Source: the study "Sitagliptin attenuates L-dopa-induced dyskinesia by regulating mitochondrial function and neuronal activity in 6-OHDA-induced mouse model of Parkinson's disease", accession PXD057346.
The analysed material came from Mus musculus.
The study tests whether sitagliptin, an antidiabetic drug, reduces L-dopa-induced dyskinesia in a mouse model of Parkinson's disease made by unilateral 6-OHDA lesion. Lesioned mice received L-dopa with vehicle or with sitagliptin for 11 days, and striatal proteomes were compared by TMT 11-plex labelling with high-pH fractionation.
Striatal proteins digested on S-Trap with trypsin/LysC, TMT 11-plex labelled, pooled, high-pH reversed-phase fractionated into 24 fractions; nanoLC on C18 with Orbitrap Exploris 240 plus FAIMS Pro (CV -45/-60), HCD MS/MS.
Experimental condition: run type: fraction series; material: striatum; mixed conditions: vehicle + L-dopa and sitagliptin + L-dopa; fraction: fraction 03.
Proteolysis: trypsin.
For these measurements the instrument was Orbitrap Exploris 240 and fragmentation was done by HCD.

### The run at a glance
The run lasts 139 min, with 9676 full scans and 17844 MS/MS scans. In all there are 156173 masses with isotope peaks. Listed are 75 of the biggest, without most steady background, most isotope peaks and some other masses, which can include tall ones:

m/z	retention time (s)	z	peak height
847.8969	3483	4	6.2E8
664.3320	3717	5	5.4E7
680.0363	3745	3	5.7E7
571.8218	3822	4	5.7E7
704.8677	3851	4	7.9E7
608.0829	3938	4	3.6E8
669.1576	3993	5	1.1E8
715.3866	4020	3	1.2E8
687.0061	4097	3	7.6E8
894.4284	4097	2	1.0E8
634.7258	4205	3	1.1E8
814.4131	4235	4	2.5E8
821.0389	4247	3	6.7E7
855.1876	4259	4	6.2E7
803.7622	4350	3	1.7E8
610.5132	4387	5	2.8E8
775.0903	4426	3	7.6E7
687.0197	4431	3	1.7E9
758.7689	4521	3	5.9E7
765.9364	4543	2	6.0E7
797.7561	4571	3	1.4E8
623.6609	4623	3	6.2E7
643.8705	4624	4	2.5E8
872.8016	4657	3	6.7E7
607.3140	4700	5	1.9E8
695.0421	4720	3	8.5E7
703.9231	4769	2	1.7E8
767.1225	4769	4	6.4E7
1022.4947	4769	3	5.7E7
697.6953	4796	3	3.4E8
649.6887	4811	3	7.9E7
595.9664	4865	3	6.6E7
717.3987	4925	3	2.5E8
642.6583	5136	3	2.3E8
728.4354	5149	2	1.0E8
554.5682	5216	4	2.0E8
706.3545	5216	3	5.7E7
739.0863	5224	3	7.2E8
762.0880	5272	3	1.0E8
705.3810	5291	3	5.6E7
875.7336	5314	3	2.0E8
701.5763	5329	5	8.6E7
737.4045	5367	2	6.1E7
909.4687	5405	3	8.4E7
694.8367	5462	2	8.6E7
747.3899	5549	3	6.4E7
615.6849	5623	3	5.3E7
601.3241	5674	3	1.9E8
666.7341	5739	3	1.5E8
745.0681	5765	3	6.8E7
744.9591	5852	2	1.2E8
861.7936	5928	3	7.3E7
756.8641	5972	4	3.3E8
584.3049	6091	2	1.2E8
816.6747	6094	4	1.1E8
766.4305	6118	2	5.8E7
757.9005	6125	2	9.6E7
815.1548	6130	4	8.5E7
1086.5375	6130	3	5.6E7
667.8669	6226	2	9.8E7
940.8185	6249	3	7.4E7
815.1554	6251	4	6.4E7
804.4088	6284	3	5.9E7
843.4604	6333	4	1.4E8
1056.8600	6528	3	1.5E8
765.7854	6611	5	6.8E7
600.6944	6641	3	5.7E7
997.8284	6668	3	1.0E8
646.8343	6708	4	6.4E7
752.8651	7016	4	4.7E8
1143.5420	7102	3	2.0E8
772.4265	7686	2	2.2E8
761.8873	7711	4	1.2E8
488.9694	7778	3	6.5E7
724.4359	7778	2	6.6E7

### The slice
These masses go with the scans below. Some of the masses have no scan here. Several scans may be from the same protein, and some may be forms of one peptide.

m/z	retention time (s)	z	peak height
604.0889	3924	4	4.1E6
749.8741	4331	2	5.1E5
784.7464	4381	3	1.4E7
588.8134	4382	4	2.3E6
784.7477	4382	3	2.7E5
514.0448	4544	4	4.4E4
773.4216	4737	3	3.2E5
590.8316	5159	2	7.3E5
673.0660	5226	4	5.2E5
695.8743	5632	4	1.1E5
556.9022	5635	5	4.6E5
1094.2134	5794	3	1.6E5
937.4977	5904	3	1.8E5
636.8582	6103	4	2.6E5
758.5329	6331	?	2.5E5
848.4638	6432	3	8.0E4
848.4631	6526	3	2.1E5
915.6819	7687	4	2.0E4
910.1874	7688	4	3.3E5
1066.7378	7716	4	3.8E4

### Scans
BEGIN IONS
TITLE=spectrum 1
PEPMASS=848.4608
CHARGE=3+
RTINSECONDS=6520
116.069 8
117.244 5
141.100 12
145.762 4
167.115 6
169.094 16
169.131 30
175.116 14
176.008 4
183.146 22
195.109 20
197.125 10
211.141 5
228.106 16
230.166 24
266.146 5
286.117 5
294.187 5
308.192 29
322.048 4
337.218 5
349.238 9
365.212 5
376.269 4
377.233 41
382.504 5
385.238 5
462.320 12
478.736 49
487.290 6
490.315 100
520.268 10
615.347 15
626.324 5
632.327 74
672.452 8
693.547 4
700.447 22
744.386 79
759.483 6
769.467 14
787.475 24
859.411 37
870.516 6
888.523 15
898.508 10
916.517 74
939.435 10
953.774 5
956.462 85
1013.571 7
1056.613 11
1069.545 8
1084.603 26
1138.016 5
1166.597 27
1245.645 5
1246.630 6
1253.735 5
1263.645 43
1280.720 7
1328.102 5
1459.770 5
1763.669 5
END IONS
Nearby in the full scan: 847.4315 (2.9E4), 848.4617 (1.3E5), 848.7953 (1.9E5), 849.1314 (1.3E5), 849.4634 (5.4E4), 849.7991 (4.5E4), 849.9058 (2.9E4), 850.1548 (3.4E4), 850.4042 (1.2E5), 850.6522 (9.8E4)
Proposed sequence: [TMT6plex]-FIPLSEPAPVPPIPN[Deamidated]EQQLAR (0.99)
Peak annotations: 490.315 (b2), 956.462 (y8), 744.386 (y6), 916.517 (b6), 632.327 (y11^2), 478.736 (y8^2), 1263.645 (y11), 377.233 (b1), 859.411 (y7), 169.131 (PV-28 internal), 308.192 (PPI internal), 1166.597 (y10), 1084.603 (b8), 787.475 (b5), 230.166 (cleaved tag), 183.146 (IP-28 internal), 700.447 (b4), 195.109 (PP internal), 169.094 (PA internal), 615.347 (y5), 888.523 (a6), 769.467 (b5-18), 175.116 (y1), 462.320 (a2), 141.100 (PA-28 internal), 1056.613 (a8), 520.268 (PPIPN[Deamidated] internal), 898.508 (b6-18), 939.435 (y8-17), 197.125 (PV internal), 349.238 (a1), 672.452 (a4), 1069.545 (y9), 1013.571 (b7), 1280.720 (b10), 167.115 (PP-28 internal), 1246.630 (y11-17), 487.290 (y4), 759.483 (a5), 266.146 (PAP internal), 211.141 (IP internal), 365.212 (PAPV internal), 1245.645 (y11-18), 1459.770 (y13)

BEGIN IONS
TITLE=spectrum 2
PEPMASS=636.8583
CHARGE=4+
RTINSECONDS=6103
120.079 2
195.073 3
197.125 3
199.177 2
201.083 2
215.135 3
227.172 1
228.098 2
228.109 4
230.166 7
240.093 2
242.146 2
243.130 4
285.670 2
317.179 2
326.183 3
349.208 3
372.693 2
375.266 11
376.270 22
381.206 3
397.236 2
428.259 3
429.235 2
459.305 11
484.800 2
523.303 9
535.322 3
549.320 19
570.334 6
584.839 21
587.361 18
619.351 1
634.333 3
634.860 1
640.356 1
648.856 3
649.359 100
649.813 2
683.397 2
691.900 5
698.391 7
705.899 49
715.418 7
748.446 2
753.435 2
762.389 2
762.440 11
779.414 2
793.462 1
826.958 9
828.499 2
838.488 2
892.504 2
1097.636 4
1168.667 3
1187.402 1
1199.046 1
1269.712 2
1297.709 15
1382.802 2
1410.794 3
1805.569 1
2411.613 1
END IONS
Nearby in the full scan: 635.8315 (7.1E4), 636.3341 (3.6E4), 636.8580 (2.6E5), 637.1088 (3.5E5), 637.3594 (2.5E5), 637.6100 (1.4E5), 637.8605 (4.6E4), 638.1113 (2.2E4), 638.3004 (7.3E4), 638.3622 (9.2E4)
Proposed sequence: [TMT6plex]-LRVQELEAELLELQQM[Oxidation]K[TMT6plex] (0.99)
Peak annotations: 649.359 (b9^2), 705.899 (b10^2), 376.270 (y1), 584.839 (b8^2), 549.320 (b7^2), 587.361 (y3-64), 1297.709 (b9), 762.440 (b11^2), 459.305 (y2-64), 826.958 (b12^2), 523.303 (y2), 230.166 (cleaved tag), 715.418 (y4-64), 1097.636 (b7), 243.130 (EL internal), 1410.794 (b10), 428.259 (b5^2), 326.183 (y3^2), 634.333 (y3-17), 215.135 (EL-28 internal), 1168.667 (b8), 762.389 (y4-17), 242.146 (LQ internal), 1269.712 (a9), 1382.802 (a10), 484.800 (b6^2), 779.414 (y4), 753.435 (b11-18^2), 838.488 (b5-17), 199.177 (LL-28 internal), 828.499 (y5-64), 892.504 (y5), 201.083 (EA internal), 227.172 (LL internal), 640.356 (b9-18^2)

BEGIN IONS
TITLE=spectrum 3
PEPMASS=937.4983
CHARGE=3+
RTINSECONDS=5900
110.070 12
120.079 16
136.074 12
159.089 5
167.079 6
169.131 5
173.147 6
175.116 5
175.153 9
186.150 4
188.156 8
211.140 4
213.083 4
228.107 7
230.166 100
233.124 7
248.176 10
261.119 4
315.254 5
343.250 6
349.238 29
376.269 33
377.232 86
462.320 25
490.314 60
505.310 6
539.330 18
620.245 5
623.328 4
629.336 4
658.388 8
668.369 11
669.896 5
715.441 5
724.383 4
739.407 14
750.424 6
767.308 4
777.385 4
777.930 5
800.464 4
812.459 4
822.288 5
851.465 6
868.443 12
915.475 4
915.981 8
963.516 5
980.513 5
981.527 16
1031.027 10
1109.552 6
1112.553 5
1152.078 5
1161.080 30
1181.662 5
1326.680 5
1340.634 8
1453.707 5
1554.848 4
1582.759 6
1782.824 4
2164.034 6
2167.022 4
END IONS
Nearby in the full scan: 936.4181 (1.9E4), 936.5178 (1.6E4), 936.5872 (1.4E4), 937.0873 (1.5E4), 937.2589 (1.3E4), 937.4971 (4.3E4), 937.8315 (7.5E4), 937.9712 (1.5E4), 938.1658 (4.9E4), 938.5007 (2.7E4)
Proposed sequence: [TMT6plex]-FIPYTEEFSEK[TMT6plex]LEAEYK[TMT6plex] (0.99)
Peak annotations: 230.166 (cleaved tag), 377.232 (b1), 490.314 (b2), 376.269 (y1), 1161.080 (y15^2), 349.238 (a1), 462.320 (a2), 539.330 (y2), 981.527 (y6), 120.079 (imm. F), 739.407 (y4), 868.443 (y5), 136.074 (imm. Y), 668.369 (y3), 1031.027 (y13^2), 915.981 (y11^2), 233.124 (PY-28 internal), 851.465 (y10^2), 750.424 (b4), 1109.552 (b7), 669.896 (y7^2), 980.513 (b6), 620.245 (PYTEE internal), 1152.078 (y15-18^2), 1112.553 (y14^2), 963.516 (y6-18), 777.930 (y9^2), 1554.848 (y9), 211.140 (IP internal), 915.475 (b11^2), 767.308 (PYTEEF internal), 261.119 (PY internal)

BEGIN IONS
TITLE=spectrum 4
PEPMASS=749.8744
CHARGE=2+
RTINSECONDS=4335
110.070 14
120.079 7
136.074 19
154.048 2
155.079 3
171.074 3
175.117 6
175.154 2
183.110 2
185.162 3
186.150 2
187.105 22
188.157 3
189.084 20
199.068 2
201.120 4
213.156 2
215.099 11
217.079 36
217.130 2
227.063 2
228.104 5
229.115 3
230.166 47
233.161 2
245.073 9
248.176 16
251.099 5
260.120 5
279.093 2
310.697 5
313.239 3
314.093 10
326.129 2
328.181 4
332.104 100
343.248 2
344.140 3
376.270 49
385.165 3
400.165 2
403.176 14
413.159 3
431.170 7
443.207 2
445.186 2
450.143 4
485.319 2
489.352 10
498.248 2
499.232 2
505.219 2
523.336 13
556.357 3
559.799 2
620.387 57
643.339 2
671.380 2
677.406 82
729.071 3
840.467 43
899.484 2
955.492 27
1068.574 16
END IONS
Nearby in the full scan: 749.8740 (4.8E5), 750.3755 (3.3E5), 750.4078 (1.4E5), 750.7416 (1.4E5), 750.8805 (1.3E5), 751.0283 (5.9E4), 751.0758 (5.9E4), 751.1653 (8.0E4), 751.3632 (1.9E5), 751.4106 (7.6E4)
Proposed sequence: SEDVLDYGPFK[TMT6plex] (0.99)
Peak annotations: 332.104 (b3), 677.406 (y4), 620.387 (y3), 376.270 (y1), 230.166 (cleaved tag), 840.467 (y5), 217.079 (b2), 955.492 (y6), 187.105 (DV-28 internal), 189.084 (a2), 136.074 (imm. Y), 1068.574 (y7), 403.176 (a4), 523.336 (y2), 215.099 (DV internal), 314.093 (b3-18), 245.073 (ED internal), 120.079 (imm. F), 431.170 (b4), 251.099 (DY-28 internal), 328.181 (DVL internal), 201.120 (LD-28 internal), 185.162 (VL-28 internal), 155.079 (GP internal), 344.140 (EDV internal), 229.115 (LD internal), 413.159 (b4-18), 199.068 (b2-18), 326.129 (EDV-18 internal), 227.063 (ED-18 internal), 279.093 (DY internal), 213.156 (VL internal), 443.207 (DVLD internal)

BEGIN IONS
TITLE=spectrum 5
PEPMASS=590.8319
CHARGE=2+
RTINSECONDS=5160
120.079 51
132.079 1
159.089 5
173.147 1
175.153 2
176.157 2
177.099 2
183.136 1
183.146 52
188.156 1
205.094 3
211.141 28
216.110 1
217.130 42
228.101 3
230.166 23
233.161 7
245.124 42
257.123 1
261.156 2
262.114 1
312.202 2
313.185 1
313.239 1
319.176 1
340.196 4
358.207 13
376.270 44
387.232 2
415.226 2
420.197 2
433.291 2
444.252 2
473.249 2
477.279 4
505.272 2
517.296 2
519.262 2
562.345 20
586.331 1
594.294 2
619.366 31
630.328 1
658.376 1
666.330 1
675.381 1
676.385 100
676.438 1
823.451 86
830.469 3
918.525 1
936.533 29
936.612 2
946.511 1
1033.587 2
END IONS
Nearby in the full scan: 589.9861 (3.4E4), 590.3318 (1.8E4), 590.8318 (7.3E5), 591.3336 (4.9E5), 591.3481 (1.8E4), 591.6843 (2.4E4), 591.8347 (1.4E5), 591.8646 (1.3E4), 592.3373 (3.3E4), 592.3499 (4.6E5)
Proposed sequence: FPLFGGWK[TMT6plex] (0.99)
Peak annotations: 676.385 (y4), 823.451 (y5), 183.146 (PL-28 internal), 120.079 (imm. F), 376.270 (y1), 245.124 (b2), 217.130 (a2), 619.366 (y3), 936.533 (y6), 211.141 (PL internal), 230.166 (cleaved tag), 562.345 (y2), 358.207 (b3), 233.161 (LF-28 internal), 159.089 (imm. W), 340.196 (b3-18), 477.279 (a4), 205.094 (FG internal), 505.272 (b4), 517.296 (y7^2), 1033.587 (y7), 415.226 (PLFG internal), 261.156 (LF internal), 177.099 (FG-28 internal), 262.114 (FGG internal), 658.376 (y4-18)

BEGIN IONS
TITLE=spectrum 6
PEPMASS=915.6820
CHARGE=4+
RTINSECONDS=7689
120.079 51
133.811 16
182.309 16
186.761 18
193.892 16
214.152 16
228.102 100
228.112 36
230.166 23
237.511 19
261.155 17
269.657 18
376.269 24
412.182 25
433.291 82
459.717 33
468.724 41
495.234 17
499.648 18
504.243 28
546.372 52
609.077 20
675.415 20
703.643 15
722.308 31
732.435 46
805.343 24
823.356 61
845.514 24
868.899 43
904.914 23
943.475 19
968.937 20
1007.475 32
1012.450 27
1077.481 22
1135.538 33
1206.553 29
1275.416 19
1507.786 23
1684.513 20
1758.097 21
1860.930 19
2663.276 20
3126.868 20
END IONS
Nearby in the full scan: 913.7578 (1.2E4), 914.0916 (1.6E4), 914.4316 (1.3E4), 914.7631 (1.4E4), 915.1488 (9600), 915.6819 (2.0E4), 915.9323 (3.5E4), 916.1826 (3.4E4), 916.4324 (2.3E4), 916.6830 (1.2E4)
Proposed sequence: [TMT6plex]-SEEM[Oxidation]TLAQLFLQSEAAYC[Carbamidomethyl]C[Carbamidomethyl]VSELGELGK[TMT6plex] plus a sodium ion in place of a proton (+21.982 Da), site not determined (0.40)
Peak annotations: 433.291 (y2), 823.356 (b5), 546.372 (y3), 120.079 (imm. F), 732.435 (y5), 868.899 (y13^2), 1135.538 (b8), 1007.475 (b7), 722.308 (b4), 1206.553 (y19^2), 1012.450 (y16^2), 376.269 (y1), 845.514 (y6), 805.343 (b5-18), 230.166 (cleaved tag), 675.415 (y4), 968.937 (y15^2), 943.475 (b7-64), 261.155 (LF internal)

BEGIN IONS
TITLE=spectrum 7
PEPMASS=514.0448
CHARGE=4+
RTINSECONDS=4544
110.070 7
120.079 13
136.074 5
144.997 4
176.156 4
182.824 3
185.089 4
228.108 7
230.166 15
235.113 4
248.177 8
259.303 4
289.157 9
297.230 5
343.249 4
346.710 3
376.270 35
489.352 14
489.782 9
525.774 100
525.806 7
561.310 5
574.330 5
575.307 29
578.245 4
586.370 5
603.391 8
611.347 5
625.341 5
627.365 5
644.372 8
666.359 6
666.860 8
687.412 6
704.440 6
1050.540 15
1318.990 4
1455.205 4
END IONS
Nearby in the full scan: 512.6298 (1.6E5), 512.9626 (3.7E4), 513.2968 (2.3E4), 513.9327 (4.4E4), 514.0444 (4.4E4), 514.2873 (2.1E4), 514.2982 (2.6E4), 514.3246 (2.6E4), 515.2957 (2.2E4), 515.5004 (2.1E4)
Proposed sequence: [TMT6plex]-FRGPFTDVVTTNLK[TMT6plex] (0.99)
Peak annotations: 525.774 (b7^2), 376.270 (y1), 575.307 (b8^2), 230.166 (cleaved tag), 1050.540 (b7), 489.352 (y2), 120.079 (imm. F), 666.860 (b10-18^2 iso1), 603.391 (y3), 704.440 (y4), 666.359 (b10-18^2), 586.370 (y3-17)

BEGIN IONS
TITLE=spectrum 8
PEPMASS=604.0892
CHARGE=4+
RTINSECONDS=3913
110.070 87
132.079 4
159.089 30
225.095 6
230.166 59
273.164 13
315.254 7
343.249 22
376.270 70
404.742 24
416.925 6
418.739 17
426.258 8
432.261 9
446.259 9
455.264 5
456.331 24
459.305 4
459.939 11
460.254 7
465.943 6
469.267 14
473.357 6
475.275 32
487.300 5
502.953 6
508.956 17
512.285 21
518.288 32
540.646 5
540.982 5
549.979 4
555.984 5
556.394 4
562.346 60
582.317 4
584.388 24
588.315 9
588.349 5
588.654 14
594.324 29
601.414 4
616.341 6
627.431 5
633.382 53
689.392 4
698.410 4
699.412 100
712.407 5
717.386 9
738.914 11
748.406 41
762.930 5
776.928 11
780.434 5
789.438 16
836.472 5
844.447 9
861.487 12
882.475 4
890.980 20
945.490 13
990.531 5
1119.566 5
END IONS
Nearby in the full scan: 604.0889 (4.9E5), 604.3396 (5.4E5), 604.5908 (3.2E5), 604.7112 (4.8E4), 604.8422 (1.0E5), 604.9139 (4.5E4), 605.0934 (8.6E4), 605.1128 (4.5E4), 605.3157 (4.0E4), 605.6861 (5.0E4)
Proposed sequence: [TMT6plex]-LLQDHTK[TMT6plex]EELDAWK[TMT6plex] (0.99)
Peak annotations: 699.412 (b4), 110.070 (imm. H), 376.270 (y1), 562.346 (y2), 230.166 (cleaved tag), 633.382 (y3), 748.406 (y4), 475.275 (b8^3), 518.288 (b9^3), 159.089 (imm. W), 594.324 (b11^3), 456.331 (b2), 584.388 (b3), 343.249 (b1), 890.980 (b11^2), 418.739 (b5^2), 789.438 (y9^2), 273.164 (y2-17^2), 861.487 (y5), 738.914 (y8^2), 776.928 (b9^2), 717.386 (TK[TMT6plex]EE internal), 432.261 (b7^3), 460.254 (b6-18^2), 315.254 (a1), 616.341 (K[TMT6plex]EE internal), 712.407 (b8^2), 1119.566 (y7), 836.472 (b5), 990.531 (y6), 487.300 (K[TMT6plex]E internal), 588.349 (TK[TMT6plex]E internal), 780.434 (y9-18^2), 555.984 (b10^3), 459.305 (TK[TMT6plex] internal), 556.394 (a3), 882.475 (b11-17^2)

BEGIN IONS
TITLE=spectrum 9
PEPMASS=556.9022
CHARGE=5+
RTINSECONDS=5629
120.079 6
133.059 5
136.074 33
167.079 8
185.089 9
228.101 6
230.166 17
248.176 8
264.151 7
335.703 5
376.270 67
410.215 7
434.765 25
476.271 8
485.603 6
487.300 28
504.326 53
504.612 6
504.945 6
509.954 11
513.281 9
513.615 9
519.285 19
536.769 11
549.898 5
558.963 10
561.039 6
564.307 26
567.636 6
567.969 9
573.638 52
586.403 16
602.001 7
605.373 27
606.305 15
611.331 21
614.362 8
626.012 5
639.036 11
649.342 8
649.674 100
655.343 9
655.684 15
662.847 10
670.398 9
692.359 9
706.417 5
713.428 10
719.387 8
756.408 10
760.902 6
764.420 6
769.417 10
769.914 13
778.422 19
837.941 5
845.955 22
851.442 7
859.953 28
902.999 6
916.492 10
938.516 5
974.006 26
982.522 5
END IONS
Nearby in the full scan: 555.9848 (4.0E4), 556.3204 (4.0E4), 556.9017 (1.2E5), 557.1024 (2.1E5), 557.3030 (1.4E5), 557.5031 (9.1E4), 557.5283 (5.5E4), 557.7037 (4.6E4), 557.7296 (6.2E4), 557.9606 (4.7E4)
Proposed sequence: [TMT6plex]-RLEEEADRLITYLDQTTQK[TMT6plex] (0.99)
Peak annotations: 649.674 (b14^3), 376.270 (y1), 504.326 (y2), 573.638 (b12^3), 136.074 (imm. Y), 859.953 (b12^2), 487.300 (y2-17), 605.373 (y3), 974.006 (b14^2), 611.331 (b13^3), 519.285 (b11^3), 778.422 (b11^2), 230.166 (cleaved tag), 606.305 (b8-17^2), 769.914 (b11-17^2), 536.769 (b7^2), 769.417 (b11-18^2), 916.492 (b13^2), 662.847 (b9-17^2), 692.359 (b15^3), 719.387 (b10-17^2), 851.442 (b12-17^2), 410.215 (b8^3), 485.603 (b10^3), 706.417 (y4)

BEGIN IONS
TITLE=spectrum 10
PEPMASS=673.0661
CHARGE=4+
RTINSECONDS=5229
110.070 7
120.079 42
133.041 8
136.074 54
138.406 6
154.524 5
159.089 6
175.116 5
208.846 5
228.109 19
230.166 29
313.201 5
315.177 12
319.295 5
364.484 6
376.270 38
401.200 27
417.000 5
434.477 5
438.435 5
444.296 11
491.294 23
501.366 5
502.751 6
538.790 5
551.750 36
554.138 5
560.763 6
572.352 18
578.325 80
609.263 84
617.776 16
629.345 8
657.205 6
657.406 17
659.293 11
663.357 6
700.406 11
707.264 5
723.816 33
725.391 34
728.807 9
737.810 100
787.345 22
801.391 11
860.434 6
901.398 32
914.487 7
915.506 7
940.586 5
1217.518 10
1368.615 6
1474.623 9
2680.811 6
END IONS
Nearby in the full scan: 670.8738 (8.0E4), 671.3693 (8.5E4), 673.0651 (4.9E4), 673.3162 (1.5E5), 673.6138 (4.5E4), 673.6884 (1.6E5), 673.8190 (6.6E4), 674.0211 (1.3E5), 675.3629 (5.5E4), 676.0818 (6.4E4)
Proposed sequence: [TMT6plex]-GRADGDWDDQEVLDYFSDK[TMT6plex] (0.99)
Peak annotations: 737.810 (b11^2), 609.263 (b9^2), 578.325 (y3), 136.074 (imm. Y), 120.079 (imm. F), 376.270 (y1), 551.750 (b8^2), 725.391 (y4), 901.398 (b14^2), 230.166 (cleaved tag), 401.200 (b6^2), 491.294 (y2), 787.345 (b12^2), 315.177 (b4^2), 801.391 (b6), 1217.518 (b9), 1474.623 (b11), 728.807 (b11-18^2), 629.345 (b4), 159.089 (imm. W)

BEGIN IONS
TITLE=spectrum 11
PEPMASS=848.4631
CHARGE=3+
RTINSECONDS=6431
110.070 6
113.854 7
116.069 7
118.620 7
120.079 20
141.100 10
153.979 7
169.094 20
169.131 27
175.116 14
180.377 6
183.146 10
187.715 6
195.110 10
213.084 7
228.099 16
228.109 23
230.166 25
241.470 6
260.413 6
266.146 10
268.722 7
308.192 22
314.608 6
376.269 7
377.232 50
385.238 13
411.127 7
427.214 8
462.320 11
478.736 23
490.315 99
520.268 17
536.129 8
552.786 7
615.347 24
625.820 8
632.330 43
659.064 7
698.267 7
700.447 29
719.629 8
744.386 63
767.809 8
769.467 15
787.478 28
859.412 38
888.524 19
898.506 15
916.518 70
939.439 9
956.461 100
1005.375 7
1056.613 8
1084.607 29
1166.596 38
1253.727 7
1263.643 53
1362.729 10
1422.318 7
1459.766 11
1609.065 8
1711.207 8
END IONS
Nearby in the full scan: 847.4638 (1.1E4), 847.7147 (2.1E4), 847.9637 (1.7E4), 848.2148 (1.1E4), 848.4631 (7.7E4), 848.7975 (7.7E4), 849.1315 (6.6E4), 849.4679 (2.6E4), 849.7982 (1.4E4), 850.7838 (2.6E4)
The same precursor as scan 1. The peaks in common include scan 1's y6, y7, y8, y8^2, y10, y11, y11^2 and y13.
Proposed sequence: [TMT6plex]-FIPLSEPAPVPPIPN[Deamidated]EQQLAR (0.99)
Peak annotations: 956.461 (y8), 490.315 (b2), 916.518 (b6), 744.386 (y6), 1263.643 (y11), 377.232 (b1), 632.330 (y11^2), 1166.596 (y10), 859.412 (y7), 700.447 (b4), 1084.607 (b8), 787.478 (b5), 230.166 (cleaved tag), 615.347 (y5), 478.736 (y8^2), 308.192 (PPI internal), 120.079 (imm. F), 169.094 (PA internal), 888.524 (a6), 520.268 (PPIPN[Deamidated] internal), 898.506 (b6-18), 769.467 (b5-18), 175.116 (y1), 1459.766 (y13), 462.320 (a2), 195.110 (PP internal), 266.146 (PAP internal), 141.100 (PA-28 internal), 939.439 (y8-17), 1056.613 (a8), 427.214 (PLSE internal), 213.084 (PN[Deamidated] internal)

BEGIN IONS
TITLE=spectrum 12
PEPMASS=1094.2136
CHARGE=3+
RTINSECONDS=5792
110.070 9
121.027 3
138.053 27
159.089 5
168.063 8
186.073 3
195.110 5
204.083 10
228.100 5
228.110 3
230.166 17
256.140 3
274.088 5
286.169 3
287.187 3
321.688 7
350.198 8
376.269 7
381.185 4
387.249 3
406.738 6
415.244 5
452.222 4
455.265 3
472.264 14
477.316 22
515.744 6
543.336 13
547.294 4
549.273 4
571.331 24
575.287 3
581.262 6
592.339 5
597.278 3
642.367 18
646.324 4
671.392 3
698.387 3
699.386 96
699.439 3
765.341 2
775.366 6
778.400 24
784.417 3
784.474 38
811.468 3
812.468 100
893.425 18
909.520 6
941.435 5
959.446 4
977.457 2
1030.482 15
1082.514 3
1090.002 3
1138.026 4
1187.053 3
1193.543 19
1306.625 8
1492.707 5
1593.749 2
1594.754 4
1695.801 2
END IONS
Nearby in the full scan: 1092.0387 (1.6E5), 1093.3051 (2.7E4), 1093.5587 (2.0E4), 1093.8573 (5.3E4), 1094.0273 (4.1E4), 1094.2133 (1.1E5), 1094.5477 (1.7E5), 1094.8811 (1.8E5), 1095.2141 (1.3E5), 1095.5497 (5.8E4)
Proposed sequence: [TMT6plex]-GGAGVAGLPPPPWAETTWIYHDGEDTK[TMT6plex] (0.99)
Peak annotations: 812.468 (b8), 699.386 (b7), 784.474 (a8), 778.400 (y5), 571.331 (b5), 477.316 (y2), 1193.543 (y8), 893.425 (y6), 642.367 (b6), 230.166 (cleaved tag), 1030.482 (y7), 472.264 (b4), 543.336 (a5), 110.070 (imm. H), 1306.625 (y9), 376.269 (y1), 581.262 (PPWAE internal), 515.744 (y7^2), 909.520 (b9), 159.089 (imm. W), 195.110 (PP internal), 592.339 (y3), 415.244 (b3), 1492.707 (y10), 1138.026 (y17^2), 452.222 (PPWA internal), 646.324 (PPPPWA internal), 1594.754 (y11 iso1), 549.273 (PPPWA internal), 381.185 (PPW internal), 387.249 (a3), 575.287 (PPPPW internal), 597.278 (y8^2), 287.187 (b1), 671.392 (a7), 1593.749 (y11)

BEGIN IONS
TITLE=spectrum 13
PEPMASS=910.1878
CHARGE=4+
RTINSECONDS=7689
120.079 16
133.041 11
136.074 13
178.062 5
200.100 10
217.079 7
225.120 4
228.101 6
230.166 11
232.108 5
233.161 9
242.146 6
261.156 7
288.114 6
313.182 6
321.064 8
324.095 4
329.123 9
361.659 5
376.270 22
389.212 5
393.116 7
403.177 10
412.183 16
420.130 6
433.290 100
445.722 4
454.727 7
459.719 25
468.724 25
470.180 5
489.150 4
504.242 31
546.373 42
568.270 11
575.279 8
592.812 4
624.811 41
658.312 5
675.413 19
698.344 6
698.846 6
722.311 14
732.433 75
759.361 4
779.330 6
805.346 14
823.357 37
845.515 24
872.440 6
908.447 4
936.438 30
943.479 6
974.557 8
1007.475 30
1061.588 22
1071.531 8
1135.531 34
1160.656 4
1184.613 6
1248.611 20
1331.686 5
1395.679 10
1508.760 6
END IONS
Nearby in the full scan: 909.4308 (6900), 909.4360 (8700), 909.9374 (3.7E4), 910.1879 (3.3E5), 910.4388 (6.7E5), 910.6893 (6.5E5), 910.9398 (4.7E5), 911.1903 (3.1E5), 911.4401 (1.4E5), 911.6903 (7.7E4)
Proposed sequence: [TMT6plex]-SEEM[Oxidation]TLAQLFLQSEAAYC[Carbamidomethyl]C[Carbamidomethyl]VSELGELGK[TMT6plex] (0.99)
Peak annotations: 433.290 (y2), 732.433 (y5), 546.373 (y3), 823.357 (b5), 1135.531 (b8), 936.438 (b6), 1007.475 (b7), 845.515 (y6), 1061.588 (y8), 376.270 (y1), 1248.611 (b9), 675.413 (y4), 120.079 (imm. F), 722.311 (b4), 805.346 (b5-18), 136.074 (imm. Y), 133.041 (imm. C(cam)), 230.166 (cleaved tag), 200.100 (AQ internal), 1395.679 (b10), 233.161 (LF-28 internal), 1071.531 (b8-64), 321.064 (C[Carbamidomethyl]C[Carbamidomethyl] internal), 575.279 (b3), 974.557 (y7), 217.079 (SE internal), 261.156 (LF internal), 872.440 (b6-64), 288.114 (SEA internal), 943.479 (b7-64), 313.182 (LAQ internal), 420.130 (C[Carbamidomethyl]C[Carbamidomethyl]V internal), 242.146 (QL internal), 1508.760 (b11), 1184.613 (b9-64), 1331.686 (b10-64), 389.212 (QLF internal), 658.312 (b4-64), 759.361 (b5-64), 1160.656 (y9), 324.095 (YC[Carbamidomethyl] internal), 908.447 (a6)

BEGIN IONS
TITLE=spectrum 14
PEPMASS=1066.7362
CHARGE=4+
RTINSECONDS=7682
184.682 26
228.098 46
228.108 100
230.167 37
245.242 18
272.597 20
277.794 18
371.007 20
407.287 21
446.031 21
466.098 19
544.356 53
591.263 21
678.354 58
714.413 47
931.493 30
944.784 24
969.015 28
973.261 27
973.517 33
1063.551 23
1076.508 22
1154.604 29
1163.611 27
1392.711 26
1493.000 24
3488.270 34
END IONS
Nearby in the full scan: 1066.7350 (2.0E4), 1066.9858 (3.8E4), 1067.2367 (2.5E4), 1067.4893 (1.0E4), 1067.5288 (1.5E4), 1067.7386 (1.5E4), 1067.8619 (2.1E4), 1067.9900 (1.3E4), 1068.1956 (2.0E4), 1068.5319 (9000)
Proposed sequence: unidentified

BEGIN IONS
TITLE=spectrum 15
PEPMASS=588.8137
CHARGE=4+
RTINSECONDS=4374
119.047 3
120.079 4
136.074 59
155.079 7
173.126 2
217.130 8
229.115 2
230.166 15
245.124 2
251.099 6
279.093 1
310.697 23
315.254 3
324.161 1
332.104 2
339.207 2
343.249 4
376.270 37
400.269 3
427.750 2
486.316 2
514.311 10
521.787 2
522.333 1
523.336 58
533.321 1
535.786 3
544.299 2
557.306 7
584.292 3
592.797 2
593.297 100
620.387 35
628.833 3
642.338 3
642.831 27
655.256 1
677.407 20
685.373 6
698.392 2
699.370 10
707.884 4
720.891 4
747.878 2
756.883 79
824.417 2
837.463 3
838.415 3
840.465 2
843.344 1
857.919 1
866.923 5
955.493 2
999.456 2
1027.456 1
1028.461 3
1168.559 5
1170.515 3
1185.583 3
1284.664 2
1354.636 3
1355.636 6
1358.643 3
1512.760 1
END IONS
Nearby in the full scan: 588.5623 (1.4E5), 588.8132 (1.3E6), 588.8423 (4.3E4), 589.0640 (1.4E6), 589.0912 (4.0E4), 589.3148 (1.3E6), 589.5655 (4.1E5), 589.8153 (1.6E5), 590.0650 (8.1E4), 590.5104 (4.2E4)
Against scan 4, the neutral mass is about 853.49 Da heavier. Recurring here: scan 4's y1, y2, y3, y4, y5 and y6. Moved by the same mass: that scan's b3 to 1185.583 (b9 here), b4 to 1284.664 (b10 here).
Proposed sequence: [TMT6plex]-LGNPSRSEDVLDYGPFK[TMT6plex] (0.99)
Peak annotations: 593.297 (b9^2), 756.883 (b12^2), 136.074 (imm. Y), 523.336 (y2), 376.270 (y1), 620.387 (y3), 642.831 (b10^2), 310.697 (y3^2), 677.407 (y4), 230.166 (cleaved tag), 699.370 (b11^2), 514.311 (b3), 217.130 (PF-28 internal), 155.079 (GP internal), 251.099 (DY-28 internal), 1168.559 (b9-17), 866.923 (b14^2), 343.249 (b1), 120.079 (imm. F), 837.463 (b6-17), 535.786 (b8^2), 1185.583 (b9), 315.254 (a1), 400.269 (b2), 584.292 (b9-18^2), 838.415 (b13^2), 840.465 (y5), 229.115 (LD internal), 486.316 (a3), 698.392 (b5), 747.878 (b12-18^2), 339.207 (y4^2), 427.750 (b6^2), 1284.664 (b10), 955.493 (y6), 245.124 (PF internal), 332.104 (SED internal), 279.093 (DY internal), 1512.760 (b12), 857.919 (b14-18^2)

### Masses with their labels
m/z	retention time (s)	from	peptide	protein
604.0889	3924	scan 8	[TMT6plex]-LLQDHTK[TMT6plex]EELDAWK[TMT6plex]	Vwa8
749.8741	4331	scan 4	SEDVLDYGPFK[TMT6plex]	Rpn1
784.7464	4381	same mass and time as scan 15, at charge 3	[TMT6plex]-LGNPSRSEDVLDYGPFK[TMT6plex]	Rpn1
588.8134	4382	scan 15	[TMT6plex]-LGNPSRSEDVLDYGPFK[TMT6plex]	Rpn1
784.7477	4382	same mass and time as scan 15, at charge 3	[TMT6plex]-LGNPSRSEDVLDYGPFK[TMT6plex]	Rpn1
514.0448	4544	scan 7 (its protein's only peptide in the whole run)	[TMT6plex]-FRGPFTDVVTTNLK[TMT6plex]	Vapb (rests on one peptide)
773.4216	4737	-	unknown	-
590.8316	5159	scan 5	FPLFGGWK[TMT6plex]	Rpn1
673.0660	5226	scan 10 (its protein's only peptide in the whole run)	[TMT6plex]-GRADGDWDDQEVLDYFSDK[TMT6plex]	Bclaf1 (rests on one peptide)
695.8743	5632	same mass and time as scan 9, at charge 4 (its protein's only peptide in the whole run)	[TMT6plex]-RLEEEADRLITYLDQTTQK[TMT6plex]	Cul4b (rests on one peptide)
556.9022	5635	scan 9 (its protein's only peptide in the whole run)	[TMT6plex]-RLEEEADRLITYLDQTTQK[TMT6plex]	Cul4b (rests on one peptide)
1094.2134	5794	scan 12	[TMT6plex]-GGAGVAGLPPPPWAETTWIYHDGEDTK[TMT6plex]	Cnnm2
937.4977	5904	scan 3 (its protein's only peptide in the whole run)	[TMT6plex]-FIPYTEEFSEK[TMT6plex]LEAEYK[TMT6plex]	Sec23ip (rests on one peptide)
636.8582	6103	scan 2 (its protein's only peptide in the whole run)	[TMT6plex]-LRVQELEAELLELQQM[Oxidation]K[TMT6plex]	Cdr2l (rests on one peptide)
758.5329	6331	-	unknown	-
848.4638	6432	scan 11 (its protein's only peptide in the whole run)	[TMT6plex]-FIPLSEPAPVPPIPN[Deamidated]EQQLAR	Cops8 (rests on one peptide)
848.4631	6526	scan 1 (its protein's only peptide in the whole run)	[TMT6plex]-FIPLSEPAPVPPIPN[Deamidated]EQQLAR	Cops8 (rests on one peptide)
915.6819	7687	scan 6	[TMT6plex]-SEEM[Oxidation]TLAQLFLQSEAAYC[Carbamidomethyl]C[Carbamidomethyl]VSELGELGK[TMT6plex] with a sodium ion in place of a proton (+21.982 Da); the site is not settled (only a guess)	Atp6v0a1, if the peptide is right
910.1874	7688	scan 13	[TMT6plex]-SEEM[Oxidation]TLAQLFLQSEAAYC[Carbamidomethyl]C[Carbamidomethyl]VSELGELGK[TMT6plex]	Atp6v0a1
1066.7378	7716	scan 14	unknown	-

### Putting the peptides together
- Scans 4, 5 and 15: 3 peptides of Dolichyl-diphosphooligosaccharide--protein glycosyltransferase subunit 1 (Rpn1, Q91YQ5). These scans cover residues 189-205 and 321-328 of its 608 residues.